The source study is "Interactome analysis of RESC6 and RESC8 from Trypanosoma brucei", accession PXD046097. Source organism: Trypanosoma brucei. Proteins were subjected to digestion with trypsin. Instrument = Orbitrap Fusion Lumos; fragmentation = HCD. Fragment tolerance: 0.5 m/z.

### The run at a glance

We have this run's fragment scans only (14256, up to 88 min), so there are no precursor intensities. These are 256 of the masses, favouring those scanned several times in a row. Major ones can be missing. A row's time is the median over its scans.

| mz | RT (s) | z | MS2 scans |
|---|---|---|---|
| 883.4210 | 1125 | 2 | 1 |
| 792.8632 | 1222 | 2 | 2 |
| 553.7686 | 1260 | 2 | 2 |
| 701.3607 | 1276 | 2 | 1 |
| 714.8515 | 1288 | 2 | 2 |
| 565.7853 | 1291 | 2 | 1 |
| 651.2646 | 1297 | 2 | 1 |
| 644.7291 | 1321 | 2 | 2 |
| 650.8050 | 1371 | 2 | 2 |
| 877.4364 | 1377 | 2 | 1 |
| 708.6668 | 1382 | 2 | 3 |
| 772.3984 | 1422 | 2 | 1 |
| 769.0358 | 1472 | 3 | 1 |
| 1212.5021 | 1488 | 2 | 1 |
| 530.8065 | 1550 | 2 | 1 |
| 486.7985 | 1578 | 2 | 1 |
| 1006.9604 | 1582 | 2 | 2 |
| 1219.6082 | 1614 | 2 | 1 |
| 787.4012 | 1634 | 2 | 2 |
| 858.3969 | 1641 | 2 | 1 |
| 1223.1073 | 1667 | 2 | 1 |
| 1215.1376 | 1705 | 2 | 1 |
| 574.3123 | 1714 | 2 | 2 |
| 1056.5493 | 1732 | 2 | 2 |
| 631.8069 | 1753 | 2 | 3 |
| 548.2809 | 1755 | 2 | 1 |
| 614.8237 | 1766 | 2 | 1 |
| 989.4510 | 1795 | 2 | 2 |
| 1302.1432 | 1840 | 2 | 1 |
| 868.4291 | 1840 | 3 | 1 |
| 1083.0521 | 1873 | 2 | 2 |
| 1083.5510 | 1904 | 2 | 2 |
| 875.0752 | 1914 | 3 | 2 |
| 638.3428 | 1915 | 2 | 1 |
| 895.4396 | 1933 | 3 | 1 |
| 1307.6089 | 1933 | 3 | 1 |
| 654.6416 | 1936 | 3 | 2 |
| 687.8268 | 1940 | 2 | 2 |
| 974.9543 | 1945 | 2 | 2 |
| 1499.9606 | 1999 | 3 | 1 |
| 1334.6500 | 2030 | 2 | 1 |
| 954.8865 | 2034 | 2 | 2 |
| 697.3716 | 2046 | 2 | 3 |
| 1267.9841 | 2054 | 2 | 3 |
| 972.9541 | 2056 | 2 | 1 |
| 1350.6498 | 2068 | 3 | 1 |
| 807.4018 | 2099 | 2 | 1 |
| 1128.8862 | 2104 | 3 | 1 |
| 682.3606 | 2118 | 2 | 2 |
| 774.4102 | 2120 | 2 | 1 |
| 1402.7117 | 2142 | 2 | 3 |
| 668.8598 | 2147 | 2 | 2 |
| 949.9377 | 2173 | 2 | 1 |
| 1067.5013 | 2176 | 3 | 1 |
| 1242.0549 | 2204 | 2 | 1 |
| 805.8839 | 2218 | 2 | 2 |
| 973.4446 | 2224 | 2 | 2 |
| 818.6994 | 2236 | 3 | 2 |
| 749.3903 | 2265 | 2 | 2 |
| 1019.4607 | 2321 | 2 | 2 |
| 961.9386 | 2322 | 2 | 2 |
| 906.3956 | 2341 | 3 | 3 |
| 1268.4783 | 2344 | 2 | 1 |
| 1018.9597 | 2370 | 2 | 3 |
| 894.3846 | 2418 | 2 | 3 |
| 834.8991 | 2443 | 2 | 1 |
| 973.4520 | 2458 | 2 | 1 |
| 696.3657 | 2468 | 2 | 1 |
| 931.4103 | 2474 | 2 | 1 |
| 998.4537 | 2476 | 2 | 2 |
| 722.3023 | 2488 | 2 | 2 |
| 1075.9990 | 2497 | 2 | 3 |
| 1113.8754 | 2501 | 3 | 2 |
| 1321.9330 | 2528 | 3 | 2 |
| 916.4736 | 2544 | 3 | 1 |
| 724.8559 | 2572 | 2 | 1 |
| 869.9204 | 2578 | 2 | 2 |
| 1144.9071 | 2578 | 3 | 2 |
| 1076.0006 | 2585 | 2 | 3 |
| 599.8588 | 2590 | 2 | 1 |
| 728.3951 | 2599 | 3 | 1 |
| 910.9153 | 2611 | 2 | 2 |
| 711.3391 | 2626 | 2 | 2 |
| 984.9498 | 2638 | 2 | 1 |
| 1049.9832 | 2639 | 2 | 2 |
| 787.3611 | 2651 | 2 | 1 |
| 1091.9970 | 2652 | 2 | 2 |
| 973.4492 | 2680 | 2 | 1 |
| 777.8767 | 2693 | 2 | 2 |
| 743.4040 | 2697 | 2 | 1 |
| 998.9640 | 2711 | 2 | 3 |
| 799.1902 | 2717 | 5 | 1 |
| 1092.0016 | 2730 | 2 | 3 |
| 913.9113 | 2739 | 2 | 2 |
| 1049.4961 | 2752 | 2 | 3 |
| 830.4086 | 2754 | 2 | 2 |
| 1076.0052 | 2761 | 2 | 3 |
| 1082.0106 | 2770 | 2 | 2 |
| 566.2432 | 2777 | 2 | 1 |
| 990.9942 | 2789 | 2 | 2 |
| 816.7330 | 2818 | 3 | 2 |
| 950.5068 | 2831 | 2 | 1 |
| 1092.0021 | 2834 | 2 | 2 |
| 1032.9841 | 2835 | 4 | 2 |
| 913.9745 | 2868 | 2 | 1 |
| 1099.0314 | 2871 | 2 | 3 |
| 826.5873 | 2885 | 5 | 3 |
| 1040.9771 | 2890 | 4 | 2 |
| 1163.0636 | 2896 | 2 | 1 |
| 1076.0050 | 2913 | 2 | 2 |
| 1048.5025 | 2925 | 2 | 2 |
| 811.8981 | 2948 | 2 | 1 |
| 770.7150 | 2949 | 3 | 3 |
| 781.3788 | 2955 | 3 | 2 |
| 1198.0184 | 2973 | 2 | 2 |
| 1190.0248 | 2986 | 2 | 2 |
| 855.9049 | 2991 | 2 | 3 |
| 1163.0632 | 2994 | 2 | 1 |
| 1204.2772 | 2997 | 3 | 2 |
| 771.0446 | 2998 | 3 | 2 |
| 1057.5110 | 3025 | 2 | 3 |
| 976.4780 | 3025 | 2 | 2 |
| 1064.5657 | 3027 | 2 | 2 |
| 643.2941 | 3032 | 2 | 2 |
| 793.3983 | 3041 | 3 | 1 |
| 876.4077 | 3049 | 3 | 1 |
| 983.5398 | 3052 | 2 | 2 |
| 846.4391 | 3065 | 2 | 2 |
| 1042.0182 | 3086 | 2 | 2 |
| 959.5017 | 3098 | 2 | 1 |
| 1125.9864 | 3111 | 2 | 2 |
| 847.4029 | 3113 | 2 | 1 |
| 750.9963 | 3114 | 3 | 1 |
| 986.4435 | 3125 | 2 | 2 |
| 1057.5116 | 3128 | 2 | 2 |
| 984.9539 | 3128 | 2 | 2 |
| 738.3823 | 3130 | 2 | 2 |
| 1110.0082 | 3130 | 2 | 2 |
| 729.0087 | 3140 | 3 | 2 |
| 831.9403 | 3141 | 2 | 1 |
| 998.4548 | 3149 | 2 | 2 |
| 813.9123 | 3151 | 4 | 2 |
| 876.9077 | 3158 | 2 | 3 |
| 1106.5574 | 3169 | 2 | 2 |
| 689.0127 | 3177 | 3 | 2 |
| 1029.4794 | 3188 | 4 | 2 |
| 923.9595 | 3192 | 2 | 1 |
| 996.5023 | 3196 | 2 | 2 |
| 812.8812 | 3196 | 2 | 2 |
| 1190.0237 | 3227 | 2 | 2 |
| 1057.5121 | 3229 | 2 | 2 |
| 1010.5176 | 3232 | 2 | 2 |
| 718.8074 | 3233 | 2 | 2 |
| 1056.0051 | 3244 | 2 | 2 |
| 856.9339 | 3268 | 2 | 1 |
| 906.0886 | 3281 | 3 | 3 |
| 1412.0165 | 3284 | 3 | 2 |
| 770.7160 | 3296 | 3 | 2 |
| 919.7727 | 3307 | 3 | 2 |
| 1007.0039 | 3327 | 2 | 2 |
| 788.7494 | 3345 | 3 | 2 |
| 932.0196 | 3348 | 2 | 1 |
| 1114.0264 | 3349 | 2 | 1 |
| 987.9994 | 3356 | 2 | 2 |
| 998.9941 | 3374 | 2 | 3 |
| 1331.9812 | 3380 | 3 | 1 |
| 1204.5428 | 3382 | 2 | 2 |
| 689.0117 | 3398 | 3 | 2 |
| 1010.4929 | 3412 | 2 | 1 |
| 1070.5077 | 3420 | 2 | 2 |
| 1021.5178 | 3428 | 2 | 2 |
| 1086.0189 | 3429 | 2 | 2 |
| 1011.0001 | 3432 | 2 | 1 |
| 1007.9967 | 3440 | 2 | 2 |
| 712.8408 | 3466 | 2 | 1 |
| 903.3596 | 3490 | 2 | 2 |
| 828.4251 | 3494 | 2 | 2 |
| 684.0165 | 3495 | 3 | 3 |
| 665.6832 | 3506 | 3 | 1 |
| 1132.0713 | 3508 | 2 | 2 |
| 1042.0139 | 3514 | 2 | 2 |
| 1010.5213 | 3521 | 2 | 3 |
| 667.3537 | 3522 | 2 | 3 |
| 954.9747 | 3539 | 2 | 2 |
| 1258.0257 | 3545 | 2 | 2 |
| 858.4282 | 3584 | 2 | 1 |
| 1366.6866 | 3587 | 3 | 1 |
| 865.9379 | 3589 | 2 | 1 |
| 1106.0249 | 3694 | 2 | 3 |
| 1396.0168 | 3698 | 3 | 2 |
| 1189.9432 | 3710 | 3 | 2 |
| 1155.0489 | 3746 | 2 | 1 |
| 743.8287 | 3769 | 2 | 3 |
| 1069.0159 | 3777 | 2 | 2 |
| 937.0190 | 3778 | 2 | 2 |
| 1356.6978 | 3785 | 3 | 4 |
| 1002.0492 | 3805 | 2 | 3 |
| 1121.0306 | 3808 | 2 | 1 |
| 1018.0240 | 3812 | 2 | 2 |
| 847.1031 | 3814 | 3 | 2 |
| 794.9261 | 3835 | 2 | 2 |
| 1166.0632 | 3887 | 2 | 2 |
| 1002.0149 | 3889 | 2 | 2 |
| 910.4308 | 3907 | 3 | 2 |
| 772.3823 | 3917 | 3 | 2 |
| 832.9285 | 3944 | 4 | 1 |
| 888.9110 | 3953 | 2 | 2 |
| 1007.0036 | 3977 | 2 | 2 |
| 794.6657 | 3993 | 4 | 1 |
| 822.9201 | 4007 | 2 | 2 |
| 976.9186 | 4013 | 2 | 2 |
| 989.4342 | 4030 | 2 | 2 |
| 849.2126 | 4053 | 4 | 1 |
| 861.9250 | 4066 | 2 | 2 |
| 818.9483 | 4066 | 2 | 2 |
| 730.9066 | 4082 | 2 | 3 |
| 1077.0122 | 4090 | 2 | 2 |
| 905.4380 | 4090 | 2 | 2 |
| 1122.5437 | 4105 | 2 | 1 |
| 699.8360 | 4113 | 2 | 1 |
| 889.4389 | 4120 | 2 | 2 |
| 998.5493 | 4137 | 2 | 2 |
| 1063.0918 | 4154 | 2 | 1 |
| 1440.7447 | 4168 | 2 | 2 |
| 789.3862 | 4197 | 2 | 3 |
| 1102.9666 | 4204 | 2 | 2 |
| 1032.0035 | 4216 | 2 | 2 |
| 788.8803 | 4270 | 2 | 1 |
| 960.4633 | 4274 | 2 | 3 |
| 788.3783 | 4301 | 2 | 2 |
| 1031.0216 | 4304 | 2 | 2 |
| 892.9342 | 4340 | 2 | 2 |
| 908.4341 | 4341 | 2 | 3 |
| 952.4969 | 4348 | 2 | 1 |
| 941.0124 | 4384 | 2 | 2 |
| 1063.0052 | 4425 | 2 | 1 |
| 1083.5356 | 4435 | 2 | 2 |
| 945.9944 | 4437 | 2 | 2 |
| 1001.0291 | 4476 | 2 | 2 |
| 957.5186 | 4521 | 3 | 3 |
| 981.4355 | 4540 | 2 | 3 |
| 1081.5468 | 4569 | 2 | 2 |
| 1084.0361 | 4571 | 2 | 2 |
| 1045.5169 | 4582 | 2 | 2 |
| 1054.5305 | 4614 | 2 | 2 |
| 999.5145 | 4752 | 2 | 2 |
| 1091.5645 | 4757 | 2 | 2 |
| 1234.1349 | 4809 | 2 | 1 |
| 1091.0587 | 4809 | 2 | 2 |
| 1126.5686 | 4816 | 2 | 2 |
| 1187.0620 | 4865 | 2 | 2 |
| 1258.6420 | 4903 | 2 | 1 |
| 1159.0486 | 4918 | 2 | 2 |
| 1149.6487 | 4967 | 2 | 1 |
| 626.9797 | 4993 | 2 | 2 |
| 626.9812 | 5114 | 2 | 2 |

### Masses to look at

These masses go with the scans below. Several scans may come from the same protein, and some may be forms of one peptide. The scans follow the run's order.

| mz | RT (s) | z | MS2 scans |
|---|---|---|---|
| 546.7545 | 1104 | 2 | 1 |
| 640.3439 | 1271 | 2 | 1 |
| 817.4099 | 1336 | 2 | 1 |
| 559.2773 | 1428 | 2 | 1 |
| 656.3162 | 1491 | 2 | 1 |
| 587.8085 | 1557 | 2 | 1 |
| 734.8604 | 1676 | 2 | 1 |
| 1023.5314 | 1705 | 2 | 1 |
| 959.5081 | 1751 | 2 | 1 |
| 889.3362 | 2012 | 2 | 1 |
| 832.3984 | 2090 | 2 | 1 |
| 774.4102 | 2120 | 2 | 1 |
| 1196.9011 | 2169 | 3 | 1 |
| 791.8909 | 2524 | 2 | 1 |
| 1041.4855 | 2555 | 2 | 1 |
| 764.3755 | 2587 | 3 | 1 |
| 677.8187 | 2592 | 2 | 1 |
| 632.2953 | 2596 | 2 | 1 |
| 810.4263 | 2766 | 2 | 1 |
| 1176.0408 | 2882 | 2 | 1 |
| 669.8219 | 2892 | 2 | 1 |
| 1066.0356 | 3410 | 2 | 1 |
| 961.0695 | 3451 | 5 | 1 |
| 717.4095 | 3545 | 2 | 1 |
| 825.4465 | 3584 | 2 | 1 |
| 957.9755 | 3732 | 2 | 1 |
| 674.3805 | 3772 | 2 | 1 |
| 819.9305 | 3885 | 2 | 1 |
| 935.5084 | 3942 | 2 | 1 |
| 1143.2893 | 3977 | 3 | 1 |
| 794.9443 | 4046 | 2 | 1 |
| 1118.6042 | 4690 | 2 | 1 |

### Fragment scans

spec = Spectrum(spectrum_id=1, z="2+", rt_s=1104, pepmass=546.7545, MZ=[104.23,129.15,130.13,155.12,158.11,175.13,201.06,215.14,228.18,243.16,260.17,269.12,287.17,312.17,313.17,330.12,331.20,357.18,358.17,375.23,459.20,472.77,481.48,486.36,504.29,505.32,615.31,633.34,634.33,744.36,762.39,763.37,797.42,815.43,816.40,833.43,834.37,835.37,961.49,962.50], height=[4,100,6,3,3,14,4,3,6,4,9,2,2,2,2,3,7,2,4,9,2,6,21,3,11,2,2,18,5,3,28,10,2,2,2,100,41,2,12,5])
Potential peptides:
#1 MKAEEEAER (0.99)
Source protein: DUF7759 domain-containing protein (Tb04.3M17.610, Q584J4)
Peaks accounted for:
158.11,y1-17
175.13,y1
243.16,b2-17
260.17,b2
287.17,y2-17
313.17,b3-18
331.20,b3
357.18,y3-18
358.17,y3-17
375.23,y3
481.48,y8^2
486.36,y4-18
504.29,y4
505.32,y4 M+1
615.31,y5-18
633.34,y5
634.33,y5 M+1
744.36,y6-18
762.39,y6
763.37,y6 M+1
815.43,y7-18
816.40,y7-17
833.43,y7
834.37,y7 M+1
961.49,y8
962.50,y8 M+1

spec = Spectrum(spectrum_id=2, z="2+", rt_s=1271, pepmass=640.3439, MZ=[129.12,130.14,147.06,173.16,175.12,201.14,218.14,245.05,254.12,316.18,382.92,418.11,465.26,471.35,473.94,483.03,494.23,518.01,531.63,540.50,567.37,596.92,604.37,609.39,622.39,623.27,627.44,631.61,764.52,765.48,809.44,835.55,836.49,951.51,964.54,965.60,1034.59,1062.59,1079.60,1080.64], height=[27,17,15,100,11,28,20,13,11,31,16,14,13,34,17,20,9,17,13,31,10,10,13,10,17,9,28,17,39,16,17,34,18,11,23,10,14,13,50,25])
Potential peptides:
#1 SLDEAHRPGVAK (0.99)
Source protein: DUF7759 domain-containing protein (Tb04.3M17.610, Q584J4)
Peaks accounted for:
129.12,y1-18
147.06,y1
173.16,a2
201.14,b2
218.14,y2
316.18,b3
382.92,y7^2
471.35,y5
483.03,y9^2
540.50,y10^2
567.37,b11^2
596.92,y11^2
609.39,y6-18
627.44,y6
631.61,p-18^2
764.52,y7
765.48,y7 M+1
809.44,b7
835.55,y8
836.49,y8 M+1
964.54,y9
965.60,y9 M+1
1034.59,a10
1062.59,b10
1079.60,y10
1080.64,y10 M+1

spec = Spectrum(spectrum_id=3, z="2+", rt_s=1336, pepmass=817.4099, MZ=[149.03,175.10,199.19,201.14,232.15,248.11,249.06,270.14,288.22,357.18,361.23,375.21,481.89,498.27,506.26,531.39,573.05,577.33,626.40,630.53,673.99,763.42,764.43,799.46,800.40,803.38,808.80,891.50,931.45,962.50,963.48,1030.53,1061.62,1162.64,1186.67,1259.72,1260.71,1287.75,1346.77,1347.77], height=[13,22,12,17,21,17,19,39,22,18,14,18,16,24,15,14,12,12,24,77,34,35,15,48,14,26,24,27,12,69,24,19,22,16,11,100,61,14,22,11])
Potential peptides:
#1 SSLSPTVAQHQHEGR (0.99)
Source protein: DUF7759 domain-containing protein (Tb04.3M17.610, Q584J4)
Peaks accounted for:
175.10,b2 or y1
232.15,y2
270.14,b3-18
288.22,b3
357.18,b4-18
361.23,y3
375.21,b4
481.89,y8^2
498.27,y4
531.39,y9^2
573.05,y10-18^2
626.40,y5
630.53,y11^2
673.99,y12^2
763.42,y6
764.43,y6 M+1
891.50,y7
962.50,y8
963.48,y8 M+1
1061.62,y9
1162.64,y10
1259.72,y11
1260.71,y11 M+1
1346.77,y12
1347.77,y12 M+1

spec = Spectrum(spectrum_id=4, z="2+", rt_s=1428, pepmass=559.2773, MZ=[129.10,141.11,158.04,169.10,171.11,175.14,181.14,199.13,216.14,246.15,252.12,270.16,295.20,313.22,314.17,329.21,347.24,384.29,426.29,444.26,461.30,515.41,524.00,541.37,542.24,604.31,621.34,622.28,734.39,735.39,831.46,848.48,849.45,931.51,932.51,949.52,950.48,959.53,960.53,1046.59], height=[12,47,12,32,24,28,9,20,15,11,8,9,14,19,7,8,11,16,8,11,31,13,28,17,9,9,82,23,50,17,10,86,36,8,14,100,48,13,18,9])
Potential peptides:
#1 APTNLC[+57.0215]NTAR (0.99)
Source protein: Uncharacterized protein (Tb10.70.1620, Q38B62)
Peaks accounted for:
141.11,a2
169.10,b2
175.14,y1
246.15,y2
252.12,b3-18
270.16,b3
329.21,y3-18
347.24,y3
384.29,b4
444.26,y4-17
461.30,y4
524.00,y9^2
604.31,y5-17
621.34,y5
622.28,y5 M+1
734.39,y6
735.39,y6 M+1
831.46,y7-17
848.48,y7
849.45,y7 M+1
931.51,y8-18
932.51,y8-17
949.52,y8
950.48,y8 M+1
1046.59,y9

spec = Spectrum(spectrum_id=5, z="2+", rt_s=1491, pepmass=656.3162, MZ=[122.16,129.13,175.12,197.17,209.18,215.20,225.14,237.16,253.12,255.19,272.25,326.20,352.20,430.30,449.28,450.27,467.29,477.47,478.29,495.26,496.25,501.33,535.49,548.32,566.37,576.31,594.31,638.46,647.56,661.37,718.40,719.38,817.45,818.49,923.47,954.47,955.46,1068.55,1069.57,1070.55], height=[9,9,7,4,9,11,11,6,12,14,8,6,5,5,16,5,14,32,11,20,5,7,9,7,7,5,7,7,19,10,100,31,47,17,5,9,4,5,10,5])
Potential peptides:
#1 ELDHVGC[+57.0215]ASAPR (0.99)
Source protein: Uncharacterized protein (Tb10.70.1620, Q38B62)
Peaks accounted for:
175.12,y1
215.20,a2
225.14,b2-18
255.19,y2-17
272.25,y2
430.30,y4
467.29,a4
495.26,b4
496.25,b4 M+1
501.33,y5
535.49,y10^2
566.37,a5
576.31,b5-18
594.31,b5
647.56,p-18^2
661.37,y6
718.40,y7
719.38,y7 M+1
817.45,y8
818.49,y8 M+1
954.47,y9
955.46,y9 M+1
1069.57,y10
1070.55,y10 M+1

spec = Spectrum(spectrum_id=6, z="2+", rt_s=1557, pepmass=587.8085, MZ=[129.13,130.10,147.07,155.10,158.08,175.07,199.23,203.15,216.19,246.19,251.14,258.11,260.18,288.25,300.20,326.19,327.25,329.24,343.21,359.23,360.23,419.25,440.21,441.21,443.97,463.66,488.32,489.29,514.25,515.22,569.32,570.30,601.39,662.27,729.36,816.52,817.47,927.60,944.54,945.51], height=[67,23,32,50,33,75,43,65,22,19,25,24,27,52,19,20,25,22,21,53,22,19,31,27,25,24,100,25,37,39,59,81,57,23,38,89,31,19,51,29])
Potential peptides:
#1 VMQSQLGANAR (0.99)
Source protein: Uncharacterized protein (Tb07.5F10.840, Q57UM3)
Peaks accounted for:
175.07,y1
203.15,a2
246.19,y2
343.21,y3-17
359.23,b3
360.23,y3
488.32,y5
489.29,y5 M+1
601.39,y6
729.36,y7
816.52,y8
817.47,y8 M+1
927.60,y9-17
944.54,y9
945.51,y9 M+1

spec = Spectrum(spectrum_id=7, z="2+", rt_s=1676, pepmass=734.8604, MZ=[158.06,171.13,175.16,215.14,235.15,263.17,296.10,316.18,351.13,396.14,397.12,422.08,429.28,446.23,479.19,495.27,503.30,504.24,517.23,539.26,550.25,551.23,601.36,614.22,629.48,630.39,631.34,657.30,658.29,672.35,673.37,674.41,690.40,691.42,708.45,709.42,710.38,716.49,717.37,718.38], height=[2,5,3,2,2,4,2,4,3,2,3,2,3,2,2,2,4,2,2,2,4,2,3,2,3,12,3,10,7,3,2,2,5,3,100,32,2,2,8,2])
Potential peptides: no peptide assigned

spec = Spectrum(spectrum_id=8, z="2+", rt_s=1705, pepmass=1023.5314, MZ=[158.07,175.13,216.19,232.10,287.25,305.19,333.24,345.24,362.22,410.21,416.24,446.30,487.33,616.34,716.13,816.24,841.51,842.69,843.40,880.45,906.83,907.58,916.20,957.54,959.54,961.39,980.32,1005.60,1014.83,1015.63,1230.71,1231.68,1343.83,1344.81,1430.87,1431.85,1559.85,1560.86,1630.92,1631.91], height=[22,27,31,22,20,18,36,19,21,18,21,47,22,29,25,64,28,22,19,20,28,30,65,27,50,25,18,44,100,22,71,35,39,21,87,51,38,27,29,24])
Potential peptides:
#1 SQVTAQAEAEAALEKASVSR (0.90)
Source protein: Nicastrin (Tb05.45E22.320, Q57Z43)
Peaks accounted for:
158.07,y1-17
175.13,y1
216.19,b2
287.25,a3
416.24,b4
487.33,b5
616.34,y12^2
816.24,y16^2
843.40,b17^2
916.20,y18^2
980.32,y19^2
1014.83,p-18^2
1231.68,y12
1559.85,y15
1560.86,y15 M+1
1630.92,y16
1631.91,y16 M+1

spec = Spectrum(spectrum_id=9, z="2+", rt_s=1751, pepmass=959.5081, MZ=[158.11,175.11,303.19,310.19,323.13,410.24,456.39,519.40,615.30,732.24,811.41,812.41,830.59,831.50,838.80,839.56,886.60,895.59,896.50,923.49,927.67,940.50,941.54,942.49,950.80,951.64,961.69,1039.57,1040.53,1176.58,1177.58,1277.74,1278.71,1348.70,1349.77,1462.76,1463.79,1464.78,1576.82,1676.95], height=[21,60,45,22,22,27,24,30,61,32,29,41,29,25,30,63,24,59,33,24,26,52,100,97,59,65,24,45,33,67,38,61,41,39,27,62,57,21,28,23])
Potential peptides:
#1 KITINATHVEYESEKR (0.99)
Source protein: Elongation factor TU, putative (Tb10.389.0070, Q388R1)
Peaks accounted for:
158.11,y1-17
175.11,y1
303.19,y2
456.39,b4
519.40,y4
732.24,y12^2
811.41,y6
838.80,y14^2
886.60,y15-18^2
895.59,y15^2
923.49,y7-17
940.50,y7
950.80,p-18^2
961.69,b9-17
1039.57,y8
1040.53,y8 M+1
1176.58,y9
1177.58,y9 M+1
1277.74,y10
1278.71,y10 M+1
1348.70,y11
1349.77,y11 M+1
1462.76,y12
1463.79,y12 M+1
1676.95,y14

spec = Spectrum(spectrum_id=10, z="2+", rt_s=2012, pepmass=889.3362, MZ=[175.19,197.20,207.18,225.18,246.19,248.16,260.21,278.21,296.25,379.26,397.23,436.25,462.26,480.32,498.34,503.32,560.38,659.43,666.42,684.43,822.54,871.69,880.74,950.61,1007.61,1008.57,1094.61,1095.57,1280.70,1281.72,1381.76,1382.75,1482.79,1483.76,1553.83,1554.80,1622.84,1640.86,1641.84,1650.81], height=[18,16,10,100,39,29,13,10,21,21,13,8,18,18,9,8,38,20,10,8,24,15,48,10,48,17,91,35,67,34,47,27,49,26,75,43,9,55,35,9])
Potential peptides: unassigned

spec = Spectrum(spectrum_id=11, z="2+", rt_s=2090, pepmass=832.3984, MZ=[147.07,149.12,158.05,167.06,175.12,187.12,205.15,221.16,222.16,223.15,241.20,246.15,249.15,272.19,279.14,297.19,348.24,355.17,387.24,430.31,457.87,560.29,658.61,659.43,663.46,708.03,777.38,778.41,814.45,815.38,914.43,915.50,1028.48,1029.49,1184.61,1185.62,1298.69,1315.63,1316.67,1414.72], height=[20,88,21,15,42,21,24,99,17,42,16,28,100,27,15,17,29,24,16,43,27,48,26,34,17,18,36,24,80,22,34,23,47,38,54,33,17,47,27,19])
Potential peptides:
#1 TFVMGVNHNNYNPR as its M+1 isotope (0.90)
Source protein: Glyceraldehyde-3-phosphate dehydrogenase, glycosomal (P22512)
Peaks accounted for:
158.05,y1-17
175.12,y1
221.16,a2
249.15,b2
272.19,y2
348.24,b3
457.87,y7^2
658.61,y11^2
663.46,y5
708.03,y12^2
777.38,y6
914.43,y7
915.50,y7 M+1
1028.48,y8
1029.49,y8 M+1
1184.61,y10
1185.62,y10 M+1
1298.69,y11-17
1315.63,y11
1316.67,y11 M+1
1414.72,y12

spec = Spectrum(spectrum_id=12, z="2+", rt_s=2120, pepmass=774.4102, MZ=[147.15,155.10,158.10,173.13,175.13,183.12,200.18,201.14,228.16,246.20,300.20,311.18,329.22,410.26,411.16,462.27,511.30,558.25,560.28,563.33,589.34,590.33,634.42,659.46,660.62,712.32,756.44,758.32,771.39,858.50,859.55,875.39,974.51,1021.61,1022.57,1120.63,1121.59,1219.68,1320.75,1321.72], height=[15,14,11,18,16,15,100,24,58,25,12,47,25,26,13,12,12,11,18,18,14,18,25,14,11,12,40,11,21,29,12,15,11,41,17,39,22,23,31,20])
Potential peptides:
#1 NITVVYSHATSEVK (0.99)
Source protein: 40S ribosomal protein S27, putative (Tb11.01.1475, Q383V7)
Peaks accounted for:
147.15,y1
200.18,a2
228.16,b2
246.20,y2
311.18,b3-18
329.22,b3
410.26,b4-18
462.27,y4
511.30,y9^2
563.33,y5
634.42,y6
771.39,y7
858.50,y8
859.55,y8 M+1
1021.61,y9
1022.57,y9 M+1
1120.63,y10
1121.59,y10 M+1
1219.68,y11
1320.75,y12
1321.72,y12 M+1

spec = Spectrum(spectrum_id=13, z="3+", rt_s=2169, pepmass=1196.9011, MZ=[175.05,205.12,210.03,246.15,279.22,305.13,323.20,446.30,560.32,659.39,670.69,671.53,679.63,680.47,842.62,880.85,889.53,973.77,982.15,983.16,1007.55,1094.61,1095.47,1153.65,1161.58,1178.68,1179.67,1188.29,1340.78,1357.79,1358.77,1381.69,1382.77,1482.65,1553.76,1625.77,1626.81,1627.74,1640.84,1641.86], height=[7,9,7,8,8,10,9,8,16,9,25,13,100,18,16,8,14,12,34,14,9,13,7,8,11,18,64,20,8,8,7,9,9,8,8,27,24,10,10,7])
Potential peptides: unknown

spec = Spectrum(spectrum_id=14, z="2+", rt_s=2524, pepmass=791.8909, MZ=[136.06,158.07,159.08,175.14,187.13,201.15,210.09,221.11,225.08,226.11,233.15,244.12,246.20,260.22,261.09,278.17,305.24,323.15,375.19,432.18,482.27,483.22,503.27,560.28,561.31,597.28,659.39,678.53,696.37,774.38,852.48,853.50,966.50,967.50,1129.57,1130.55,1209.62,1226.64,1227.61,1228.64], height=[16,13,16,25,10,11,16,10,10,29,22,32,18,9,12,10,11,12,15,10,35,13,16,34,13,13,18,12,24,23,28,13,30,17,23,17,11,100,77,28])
Potential peptides:
#1 LDKPYNGVVDC[+57.0215]FR (0.99)
Source protein: ADP/ATP translocase (Tb10.61.1810, Q388C4)
Peaks accounted for:
136.06,immonium Y
158.07,y1-17
175.14,y1
201.15,a2
305.24,y2-17
482.27,y3
483.22,y3 M+1
597.28,y4
696.37,y5
852.48,y7
853.50,y7 M+1
966.50,y8
967.50,y8 M+1
1129.57,y9
1130.55,y9 M+1
1209.62,y10-17
1226.64,y10
1227.61,y10 M+1

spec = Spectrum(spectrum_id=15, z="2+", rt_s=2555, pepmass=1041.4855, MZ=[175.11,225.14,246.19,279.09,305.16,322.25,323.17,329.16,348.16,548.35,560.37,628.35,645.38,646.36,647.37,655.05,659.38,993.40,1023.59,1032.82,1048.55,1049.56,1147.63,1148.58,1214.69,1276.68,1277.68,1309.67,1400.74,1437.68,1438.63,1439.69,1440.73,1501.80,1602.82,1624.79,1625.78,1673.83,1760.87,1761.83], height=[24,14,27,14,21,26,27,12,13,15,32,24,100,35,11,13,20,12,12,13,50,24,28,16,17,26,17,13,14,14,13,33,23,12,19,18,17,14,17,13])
Potential peptides:
#1 KAEEGQYEVGC[+57.0215]SVPPEFR (0.99)
Source protein: Uncharacterized protein (Tb10.70.1620, Q38B62)
Peaks accounted for:
175.11,y1
305.16,y2-17
322.25,y2
329.16,b3
548.35,y4
628.35,y5-17
645.38,y5
646.36,y5 M+1
1032.82,p-18^2
1048.55,y9
1049.56,y9 M+1
1147.63,y10
1148.58,y10 M+1
1276.68,y11
1277.68,y11 M+1
1437.68,b13
1438.63,b13 M+1
1439.69,y12
1440.73,y12 M+1
1624.79,y14
1625.78,y14 M+1
1760.87,b16
1761.83,b16 M+1

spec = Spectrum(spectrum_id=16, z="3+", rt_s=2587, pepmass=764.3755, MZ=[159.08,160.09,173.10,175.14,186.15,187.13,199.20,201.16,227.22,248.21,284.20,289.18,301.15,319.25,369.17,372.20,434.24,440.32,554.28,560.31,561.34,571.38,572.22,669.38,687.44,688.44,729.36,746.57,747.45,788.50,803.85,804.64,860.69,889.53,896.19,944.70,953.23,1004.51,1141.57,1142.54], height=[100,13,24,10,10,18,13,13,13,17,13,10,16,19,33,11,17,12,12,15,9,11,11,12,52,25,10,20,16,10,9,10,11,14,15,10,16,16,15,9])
Potential peptides:
#1 EAWNAINHTLHDTTPGVDATK (0.99)
Source protein: AAA+ ATPase domain-containing protein (Tb06.2N9.620, Q584X8)
Peaks accounted for:
159.08,immonium W
173.10,a2
201.16,b2
248.21,y2
301.15,y3-18
319.25,y3
369.17,b3-18
434.24,y4
554.28,b5-18
571.38,y11^2
572.22,b5
669.38,y7-18 or y13-18^2
687.44,y7
688.44,y7 M+1
788.50,y8
803.85,y15^2
860.69,y16^2
889.53,y9
896.19,y17^2
953.23,y18^2
1004.51,y10
1141.57,y11
1142.54,y11 M+1

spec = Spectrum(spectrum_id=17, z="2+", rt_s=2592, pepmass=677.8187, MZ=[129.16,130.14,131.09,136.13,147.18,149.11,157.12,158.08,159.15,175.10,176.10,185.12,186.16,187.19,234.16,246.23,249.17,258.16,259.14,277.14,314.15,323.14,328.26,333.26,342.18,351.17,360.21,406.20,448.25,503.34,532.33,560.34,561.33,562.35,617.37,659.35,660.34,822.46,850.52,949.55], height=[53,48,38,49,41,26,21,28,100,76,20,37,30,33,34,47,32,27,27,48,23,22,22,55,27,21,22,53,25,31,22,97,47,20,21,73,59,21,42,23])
Potential peptides:
#1 M[+15.9949]EEVGTMLDVSK (0.99)
Source protein: NADH dehydrogenase [ubiquinone] flavoprotein 1, mitochondrial (Tb05.29K2.470, Q57VW8)
Peaks accounted for:
129.16,y1-18
147.18,y1
234.16,y2
249.17,a2
277.14,b2
333.26,y3
406.20,b3
448.25,y4
850.52,y8
949.55,y9

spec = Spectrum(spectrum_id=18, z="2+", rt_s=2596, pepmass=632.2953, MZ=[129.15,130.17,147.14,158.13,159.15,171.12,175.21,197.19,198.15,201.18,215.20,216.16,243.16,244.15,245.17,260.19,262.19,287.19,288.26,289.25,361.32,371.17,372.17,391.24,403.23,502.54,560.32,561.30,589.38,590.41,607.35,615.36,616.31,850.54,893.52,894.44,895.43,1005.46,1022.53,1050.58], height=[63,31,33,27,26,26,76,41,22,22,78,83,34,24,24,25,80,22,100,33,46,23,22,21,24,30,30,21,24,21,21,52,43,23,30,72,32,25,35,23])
Potential peptides:
#1 EIQGSC[+57.0215]WDLR (0.99)
Source protein: Uncharacterized protein (Tb10.70.1620, Q38B62)
Peaks accounted for:
158.13,y1-17
175.21,y1
215.20,a2
243.16,b2
288.26,y2
371.17,b3
403.23,y3
589.38,y4
893.52,y7

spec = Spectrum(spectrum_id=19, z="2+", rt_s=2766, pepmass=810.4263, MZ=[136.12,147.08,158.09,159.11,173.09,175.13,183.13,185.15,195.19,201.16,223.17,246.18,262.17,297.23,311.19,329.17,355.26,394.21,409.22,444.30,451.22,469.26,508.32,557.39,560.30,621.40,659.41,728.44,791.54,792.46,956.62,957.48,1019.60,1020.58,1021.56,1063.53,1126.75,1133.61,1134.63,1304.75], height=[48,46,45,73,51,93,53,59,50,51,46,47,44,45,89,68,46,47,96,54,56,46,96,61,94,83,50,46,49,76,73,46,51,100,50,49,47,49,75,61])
Potential peptides:
#1 EAQTGLGTAAVIVM[+15.9949]DK (0.99)
Source protein: NADH dehydrogenase [ubiquinone] flavoprotein 1, mitochondrial (Tb05.29K2.470, Q57VW8)
Peaks accounted for:
147.08,y1
173.09,a2
183.13,b2-18
201.16,b2
262.17,y2
311.19,b3-18
329.17,b3
409.22,y3
469.26,b5-18
508.32,y4
621.40,y5
791.54,y7
1020.58,y10
1021.56,y10 M+1
1133.61,y11

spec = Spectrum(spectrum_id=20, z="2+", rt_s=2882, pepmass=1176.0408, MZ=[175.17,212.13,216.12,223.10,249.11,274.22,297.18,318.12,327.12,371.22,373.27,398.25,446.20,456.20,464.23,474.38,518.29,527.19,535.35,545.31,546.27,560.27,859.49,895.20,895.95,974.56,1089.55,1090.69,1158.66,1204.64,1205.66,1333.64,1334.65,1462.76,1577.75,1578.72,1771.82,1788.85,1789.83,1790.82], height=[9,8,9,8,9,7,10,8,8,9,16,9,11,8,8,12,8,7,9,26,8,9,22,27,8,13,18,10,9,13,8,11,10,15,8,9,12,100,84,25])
Potential peptides:
#1 FTSAGVPNDEEDDDNSIATVVR (0.99)
Source protein: Uncharacterized protein (Tb06.4M18.770, Q584S1)
Peaks accounted for:
175.17,y1
249.11,b2
274.22,y2
318.12,b3-18
373.27,y3
446.20,b5-18
464.23,b5
474.38,y4
535.35,a6
545.31,b6-18 or y5
859.49,y8
895.20,y16^2
974.56,y9
1089.55,y10
1090.69,y10 M+1
1204.64,y11
1205.66,y11 M+1
1333.64,y12
1334.65,y12 M+1
1462.76,y13
1577.75,y14
1578.72,a15
1771.82,y16-17
1788.85,y16
1789.83,y16 M+1

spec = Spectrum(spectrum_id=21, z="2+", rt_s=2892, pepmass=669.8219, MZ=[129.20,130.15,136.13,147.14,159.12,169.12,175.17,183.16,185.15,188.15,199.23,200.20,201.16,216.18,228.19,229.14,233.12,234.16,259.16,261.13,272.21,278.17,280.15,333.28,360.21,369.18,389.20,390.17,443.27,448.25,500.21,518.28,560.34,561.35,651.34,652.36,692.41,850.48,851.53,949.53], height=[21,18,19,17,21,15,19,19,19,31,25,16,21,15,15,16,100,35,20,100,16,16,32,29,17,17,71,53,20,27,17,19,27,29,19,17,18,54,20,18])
Relative to scan 17, this peptide measures about 15.99 Da lighter. Recurring here: that scan's y1, y3, y4, y8 and y9. Moved by the same mass: that scan's b2 to 261.13.
Potential peptides:
#1 MEEVGTMLDVSK (0.99)
Source protein: NADH dehydrogenase [ubiquinone] flavoprotein 1, mitochondrial (Tb05.29K2.470, Q57VW8)
Peaks accounted for:
129.20,y1-18
147.14,y1
216.18,y2-18
233.12,a2
261.13,b2
333.28,y3
448.25,y4
518.28,a5
561.35,y5
692.41,y6
850.48,y8
851.53,y8 M+1
949.53,y9

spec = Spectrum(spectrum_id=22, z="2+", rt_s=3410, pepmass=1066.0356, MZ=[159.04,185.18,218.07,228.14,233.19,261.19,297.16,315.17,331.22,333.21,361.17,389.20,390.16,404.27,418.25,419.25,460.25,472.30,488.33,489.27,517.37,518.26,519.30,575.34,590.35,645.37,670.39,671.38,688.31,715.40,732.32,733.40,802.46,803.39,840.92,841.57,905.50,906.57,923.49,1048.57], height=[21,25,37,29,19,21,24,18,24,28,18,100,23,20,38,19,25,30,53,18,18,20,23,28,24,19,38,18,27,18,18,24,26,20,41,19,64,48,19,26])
Potential peptides:
#1 WYTPPNVNQAEMIDIPSR (0.60)
#2 MEKYLLGPSM[+15.9949]GEGRFGSVR as its M+1 isotope (0.10)
#3 anything else (0.30)
Another sequence also explains some of the peaks.
Source protein: Uncharacterized protein (Tb06.4M18.770, Q584S1), if the peptide is right
Peaks accounted for (first sequence):
472.30,y4
645.37,b5
840.92,y15^2

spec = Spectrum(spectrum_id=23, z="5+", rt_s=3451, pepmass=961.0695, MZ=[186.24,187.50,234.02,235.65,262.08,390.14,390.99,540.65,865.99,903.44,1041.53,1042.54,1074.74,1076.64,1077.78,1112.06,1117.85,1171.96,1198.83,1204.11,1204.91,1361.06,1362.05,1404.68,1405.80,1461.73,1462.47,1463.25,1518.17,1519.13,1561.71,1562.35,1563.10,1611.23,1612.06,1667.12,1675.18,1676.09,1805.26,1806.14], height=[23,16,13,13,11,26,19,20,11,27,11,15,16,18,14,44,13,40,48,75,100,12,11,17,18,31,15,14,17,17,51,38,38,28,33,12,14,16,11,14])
Potential peptides: unidentified

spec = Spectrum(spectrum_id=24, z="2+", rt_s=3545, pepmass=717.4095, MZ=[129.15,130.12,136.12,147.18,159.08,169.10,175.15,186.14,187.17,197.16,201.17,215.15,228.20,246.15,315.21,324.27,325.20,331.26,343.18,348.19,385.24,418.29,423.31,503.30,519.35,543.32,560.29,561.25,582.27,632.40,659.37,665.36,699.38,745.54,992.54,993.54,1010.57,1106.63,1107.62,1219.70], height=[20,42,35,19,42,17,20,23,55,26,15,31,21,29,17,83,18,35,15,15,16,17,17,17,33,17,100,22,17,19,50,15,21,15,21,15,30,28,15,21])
Potential peptides:
#1 ITLNSC[+57.0215]LITSLAK (0.99)
Source protein: Probable enoyl-CoA hydratase, mitochondrial (Tb03.48K5.550, Q582Q0)
Peaks accounted for:
129.15,y1-18
130.12,y1-17
147.18,y1
187.17,a2
197.16,b2-18
201.17,y2-17
215.15,b2
331.26,y3
418.29,y4
519.35,y5
632.40,y6
745.54,y7
992.54,y9
993.54,y9 M+1
1106.63,y10
1107.62,y10 M+1
1219.70,y11

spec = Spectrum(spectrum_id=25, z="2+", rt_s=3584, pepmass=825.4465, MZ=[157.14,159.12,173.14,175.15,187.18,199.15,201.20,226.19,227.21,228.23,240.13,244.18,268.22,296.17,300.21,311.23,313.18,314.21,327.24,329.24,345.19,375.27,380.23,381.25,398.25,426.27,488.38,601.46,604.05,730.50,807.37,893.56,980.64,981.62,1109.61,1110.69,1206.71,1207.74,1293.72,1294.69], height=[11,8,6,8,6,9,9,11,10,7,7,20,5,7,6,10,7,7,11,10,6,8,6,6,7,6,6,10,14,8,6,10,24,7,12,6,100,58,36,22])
Potential peptides:
#1 VGSLSPESYELLLSR (0.99)
Source protein: ATP-dependent DNA helicase PIF5 (PIF5, Q580X6)
Peaks accounted for:
157.14,b2
175.15,y1
226.19,b3-18
244.18,b3
329.24,a4
375.27,y3
426.27,b5-18
488.38,y4
601.46,y5
604.05,y10^2
730.50,y6
893.56,y7
980.64,y8
981.62,y8 M+1
1109.61,y9
1110.69,y9 M+1
1206.71,y10
1207.74,y10 M+1
1293.72,y11
1294.69,y11 M+1

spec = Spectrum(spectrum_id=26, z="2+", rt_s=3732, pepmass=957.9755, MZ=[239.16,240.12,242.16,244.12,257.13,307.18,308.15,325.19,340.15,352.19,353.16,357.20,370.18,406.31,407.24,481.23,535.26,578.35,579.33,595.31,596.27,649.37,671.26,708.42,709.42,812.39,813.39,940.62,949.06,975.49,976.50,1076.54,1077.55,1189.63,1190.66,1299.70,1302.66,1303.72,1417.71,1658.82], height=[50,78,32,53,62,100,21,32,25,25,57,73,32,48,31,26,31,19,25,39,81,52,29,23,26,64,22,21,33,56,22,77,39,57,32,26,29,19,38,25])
Potential peptides:
#1 QQLQDLLTYYNEVC[+57.0215]K (0.99)
Source protein: Uncharacterized protein (Tb07.5F10.840, Q57UM3)
Peaks accounted for:
239.16,b2-18
240.12,b2-17
257.13,b2
307.18,y2
352.19,b3-18
353.16,b3-17
370.18,b3
406.31,y3
481.23,b4-17
535.26,y4
595.31,b5-18 or y9^2
596.27,b5-17
649.37,y5
708.42,b6-18
709.42,b6-17
812.39,y6
813.39,y6 M+1
940.62,b8
949.06,p-18^2
975.49,y7
976.50,y7 M+1
1076.54,y8
1077.55,y8 M+1
1189.63,y9
1190.66,y9 M+1
1302.66,y10
1303.72,y10 M+1
1417.71,y11
1658.82,y13

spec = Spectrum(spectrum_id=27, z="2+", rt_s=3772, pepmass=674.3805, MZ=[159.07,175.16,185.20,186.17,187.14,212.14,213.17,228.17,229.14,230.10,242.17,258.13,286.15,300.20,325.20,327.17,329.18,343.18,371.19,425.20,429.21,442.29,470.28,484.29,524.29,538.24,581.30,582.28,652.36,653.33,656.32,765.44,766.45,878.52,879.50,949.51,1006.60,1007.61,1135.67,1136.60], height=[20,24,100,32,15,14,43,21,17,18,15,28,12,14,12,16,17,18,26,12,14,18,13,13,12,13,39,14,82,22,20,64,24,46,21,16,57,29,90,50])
Potential peptides:
#1 LVEGALIAGFAMR (0.99)
Source protein: NADH dehydrogenase [ubiquinone] flavoprotein 1, mitochondrial (Tb05.29K2.470, Q57VW8)
Peaks accounted for:
175.16,y1
185.20,a2
213.17,b2
325.20,b3-17
371.19,a4
442.29,a5
470.28,b5
524.29,y4
581.30,y5
582.28,y5 M+1
652.36,y6
653.33,y6 M+1
765.44,y7
766.45,y7 M+1
878.52,y8
879.50,y8 M+1
949.51,y9
1006.60,y10
1007.61,y10 M+1
1135.67,y11
1136.60,y11 M+1

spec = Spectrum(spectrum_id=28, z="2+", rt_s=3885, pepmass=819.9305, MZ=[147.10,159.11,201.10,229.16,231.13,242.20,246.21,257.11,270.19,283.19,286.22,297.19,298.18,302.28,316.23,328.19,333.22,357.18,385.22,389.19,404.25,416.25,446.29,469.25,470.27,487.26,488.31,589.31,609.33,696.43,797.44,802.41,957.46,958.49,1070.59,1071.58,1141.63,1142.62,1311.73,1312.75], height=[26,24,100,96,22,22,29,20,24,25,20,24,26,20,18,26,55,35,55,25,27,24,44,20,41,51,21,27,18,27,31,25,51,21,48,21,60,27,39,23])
Potential peptides:
#1 DLVGLALC[+57.0215]TSYAEVK (0.99)
Source protein: AAA+ ATPase domain-containing protein (Tb06.2N9.620, Q584X8)
Peaks accounted for:
147.10,y1
201.10,a2
229.16,b2
246.21,y2
328.19,b3
357.18,a4 or y3-18
385.22,b4
446.29,y4
470.27,y8-18^2 or a5
609.33,y5
696.43,y6
797.44,y7
957.46,y8
958.49,y8 M+1
1070.59,y9
1071.58,y9 M+1
1141.63,y10
1142.62,y10 M+1
1311.73,y12
1312.75,y12 M+1

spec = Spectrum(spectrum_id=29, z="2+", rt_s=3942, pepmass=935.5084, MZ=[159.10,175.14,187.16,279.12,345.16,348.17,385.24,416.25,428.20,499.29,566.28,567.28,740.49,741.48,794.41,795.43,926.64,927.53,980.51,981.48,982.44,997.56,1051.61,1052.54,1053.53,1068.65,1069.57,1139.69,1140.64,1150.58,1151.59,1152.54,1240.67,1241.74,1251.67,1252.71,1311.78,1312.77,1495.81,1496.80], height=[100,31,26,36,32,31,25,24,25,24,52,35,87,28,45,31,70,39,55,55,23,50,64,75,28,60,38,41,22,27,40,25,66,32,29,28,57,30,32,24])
Potential peptides:
#1 TIC[+57.0215]ALATAAAWPVQGLAR (0.99)
Source protein: NADH dehydrogenase [ubiquinone] flavoprotein 1, mitochondrial (Tb05.29K2.470, Q57VW8)
Peaks accounted for:
159.10,immonium W
175.14,y1
187.16,a2
416.25,y4
428.20,b4-18
499.29,y9^2
740.49,y7
741.48,y7 M+1
997.56,y9
1068.65,y10
1069.57,y10 M+1
1139.69,y11
1140.64,y11 M+1
1240.67,y12
1241.74,y12 M+1
1311.78,y13
1312.77,y13 M+1
1495.81,y15
1496.80,y15 M+1

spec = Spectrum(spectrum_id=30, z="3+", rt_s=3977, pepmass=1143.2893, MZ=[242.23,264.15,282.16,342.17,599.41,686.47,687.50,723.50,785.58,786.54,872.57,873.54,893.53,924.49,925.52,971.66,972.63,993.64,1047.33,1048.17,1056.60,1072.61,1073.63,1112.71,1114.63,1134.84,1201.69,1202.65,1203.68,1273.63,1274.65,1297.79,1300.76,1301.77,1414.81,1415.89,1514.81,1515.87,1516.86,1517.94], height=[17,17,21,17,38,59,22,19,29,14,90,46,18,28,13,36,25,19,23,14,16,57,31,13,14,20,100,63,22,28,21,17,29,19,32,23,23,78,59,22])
Potential peptides:
#1 LKPPFPANVGLYGC[+57.0215]PTTVTNVETVSVSPTILR (0.90)
Source protein: NADH dehydrogenase [ubiquinone] flavoprotein 1, mitochondrial (Tb05.29K2.470, Q57VW8)
Peaks accounted for:
242.23,b2
599.41,y5
686.47,y6
687.50,y6 M+1
723.50,a7
785.58,y7
786.54,y7 M+1
872.57,y8
873.54,y8 M+1
971.66,y9
972.63,y9 M+1
993.64,a10
1072.61,y10
1073.63,y10 M+1
1201.69,y11
1202.65,y11 M+1
1297.79,b12
1300.76,y12
1301.77,y12 M+1
1414.81,y13
1415.89,y13 M+1
1514.81,b14
1515.87,y14
1516.86,y14 M+1

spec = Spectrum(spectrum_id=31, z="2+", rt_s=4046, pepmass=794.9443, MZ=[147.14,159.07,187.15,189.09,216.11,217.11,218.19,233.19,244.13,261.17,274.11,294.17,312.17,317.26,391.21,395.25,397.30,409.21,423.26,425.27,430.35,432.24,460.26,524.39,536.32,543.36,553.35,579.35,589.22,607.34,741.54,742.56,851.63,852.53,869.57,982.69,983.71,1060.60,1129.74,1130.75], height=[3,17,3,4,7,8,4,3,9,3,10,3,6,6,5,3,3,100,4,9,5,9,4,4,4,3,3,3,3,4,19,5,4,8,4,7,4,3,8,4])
Potential peptides:
#1 SEGWFIQPTIIVAK (0.99)
Source protein: Multifunctional fusion protein (Tb10.70.4280, Q38BS5)
Peaks accounted for:
147.14,y1
159.07,immonium W
189.09,a2
217.11,b2
218.19,y2
274.11,b3
317.26,y3
430.35,y4
432.24,a4
460.26,b4
543.36,y5
579.35,a5
589.22,b5-18
607.34,b5
741.54,y7
742.56,y7 M+1
851.63,y8-18
852.53,y8-17
869.57,y8
982.69,y9
983.71,y9 M+1
1129.74,y10
1130.75,y10 M+1

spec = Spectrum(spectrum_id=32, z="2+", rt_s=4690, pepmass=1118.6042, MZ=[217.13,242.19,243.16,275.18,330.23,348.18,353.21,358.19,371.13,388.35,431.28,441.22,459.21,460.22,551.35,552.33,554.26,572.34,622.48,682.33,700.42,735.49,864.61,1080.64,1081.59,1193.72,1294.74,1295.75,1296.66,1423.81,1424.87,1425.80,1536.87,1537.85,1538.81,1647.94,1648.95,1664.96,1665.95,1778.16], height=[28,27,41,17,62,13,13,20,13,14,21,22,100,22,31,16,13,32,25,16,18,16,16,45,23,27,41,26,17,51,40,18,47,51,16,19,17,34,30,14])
Potential peptides:
#1 TDLEIQLETLSEELAYLKK (0.99)
Peaks accounted for:
217.13,b2
275.18,y2
330.23,b3
388.35,y3
431.28,a4
441.22,b4-18
459.21,b4
460.22,b4 M+1
551.35,y4
554.26,b5-18
572.34,b5
622.48,y5
682.33,b6-18
700.42,b6
735.49,y6
864.61,y7
1080.64,y9
1081.59,y9 M+1
1193.72,y10
1294.74,y11
1295.75,y11 M+1
1423.81,y12
1424.87,y12 M+1
1536.87,y13
1537.85,y13 M+1
1647.94,y14-17
1648.95,y14-17 M+1
1664.96,y14
1665.95,y14 M+1
1778.16,y15

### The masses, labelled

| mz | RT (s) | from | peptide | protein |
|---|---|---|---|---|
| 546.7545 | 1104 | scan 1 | MKAEEEAER | Tb04.3M17.610 |
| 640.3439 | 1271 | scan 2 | SLDEAHRPGVAK | Tb04.3M17.610 |
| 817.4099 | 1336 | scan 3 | SSLSPTVAQHQHEGR | Tb04.3M17.610 |
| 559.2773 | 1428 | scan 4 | APTNLC[+57.0215]NTAR | Uncharacterized protein (Q38B62) |
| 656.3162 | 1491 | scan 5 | ELDHVGC[+57.0215]ASAPR | Uncharacterized protein (Q38B62) |
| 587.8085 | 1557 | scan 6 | VMQSQLGANAR | Tb07.5F10.840 |
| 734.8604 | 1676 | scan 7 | unknown | - |
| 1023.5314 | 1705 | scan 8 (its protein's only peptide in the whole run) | SQVTAQAEAEAALEKASVSR | Tb05.45E22.320 (rests on one peptide) |
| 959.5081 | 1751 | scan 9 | KITINATHVEYESEKR | Elongation factor TU, putative (Q388R1) |
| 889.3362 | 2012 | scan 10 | unknown | - |
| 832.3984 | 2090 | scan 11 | TFVMGVNHNNYNPR as its M+1 isotope | Glyceraldehyde-3-phosphate dehydrogenase, glycosomal (P22512) |
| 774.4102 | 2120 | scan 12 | NITVVYSHATSEVK | 40S ribosomal protein S27, putative (Q383V7) |
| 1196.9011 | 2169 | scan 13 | unknown | - |
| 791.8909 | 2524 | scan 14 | LDKPYNGVVDC[+57.0215]FR | ADP/ATP translocase (Q388C4) |
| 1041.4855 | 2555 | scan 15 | KAEEGQYEVGC[+57.0215]SVPPEFR | Uncharacterized protein (Q38B62) |
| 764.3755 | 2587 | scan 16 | EAWNAINHTLHDTTPGVDATK | Tb06.2N9.620 |
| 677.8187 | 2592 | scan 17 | M[+15.9949]EEVGTMLDVSK | Tb05.29K2.470 |
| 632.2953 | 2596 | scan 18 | EIQGSC[+57.0215]WDLR | Uncharacterized protein (Q38B62) |
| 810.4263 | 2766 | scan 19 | EAQTGLGTAAVIVM[+15.9949]DK | Tb05.29K2.470 |
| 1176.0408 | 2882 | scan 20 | FTSAGVPNDEEDDDNSIATVVR | Tb06.4M18.770 |
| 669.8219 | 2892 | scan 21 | MEEVGTMLDVSK | Tb05.29K2.470 |
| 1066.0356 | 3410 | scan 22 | WYTPPNVNQAEMIDIPSR (uncertain) | Tb06.4M18.770, if the peptide is right |
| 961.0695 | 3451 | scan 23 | unknown | - |
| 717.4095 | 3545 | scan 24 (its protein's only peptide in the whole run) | ITLNSC[+57.0215]LITSLAK | Tb03.48K5.550 (rests on one peptide) |
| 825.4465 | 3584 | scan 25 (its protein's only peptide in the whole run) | VGSLSPESYELLLSR | PIF5 (rests on one peptide) |
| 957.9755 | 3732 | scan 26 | QQLQDLLTYYNEVC[+57.0215]K | Tb07.5F10.840 |
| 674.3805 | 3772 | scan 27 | LVEGALIAGFAMR | Tb05.29K2.470 |
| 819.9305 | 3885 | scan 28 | DLVGLALC[+57.0215]TSYAEVK | Tb06.2N9.620 |
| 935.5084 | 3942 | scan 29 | TIC[+57.0215]ALATAAAWPVQGLAR | Tb05.29K2.470 |
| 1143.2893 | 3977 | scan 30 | LKPPFPANVGLYGC[+57.0215]PTTVTNVETVSVSPTILR | Tb05.29K2.470 |
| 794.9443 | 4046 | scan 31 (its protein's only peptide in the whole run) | SEGWFIQPTIIVAK | Multifunctional fusion protein (Q38BS5) (rests on one peptide) |
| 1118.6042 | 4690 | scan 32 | TDLEIQLETLSEELAYLKK | - |

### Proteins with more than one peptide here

- Scans 1, 2 and 3: 3 peptides of DUF7759 domain-containing protein (Tb04.3M17.610, Q584J4). These scans cover residues 25-39, 87-98 and 995-1003 of its 1378 residues.
- Scans 4, 5, 15 and 18: 4 peptides of Uncharacterized protein (Tb10.70.1620, Q38B62). These scans cover residues 67-78, 444-461, 1176-1185 and 1189-1198 of its 1361 residues.
- Scans 6 and 26: 2 peptides of Uncharacterized protein (Tb07.5F10.840, Q57UM3). These scans cover residues 462-472 and 855-869 of its 1452 residues.
- Scans 16 and 28: 2 peptides of AAA+ ATPase domain-containing protein (Tb06.2N9.620, Q584X8). These scans cover residues 30-50 and 58-72 of its 470 residues.
- Scans 17, 19, 21, 27, 29 and 30: 5 peptides of NADH dehydrogenase [ubiquinone] flavoprotein 1, mitochondrial (Tb05.29K2.470, Q57VW8). These scans cover residues 139-151, 226-257, 345-360, 407-418 and 424-441 of its 496 residues.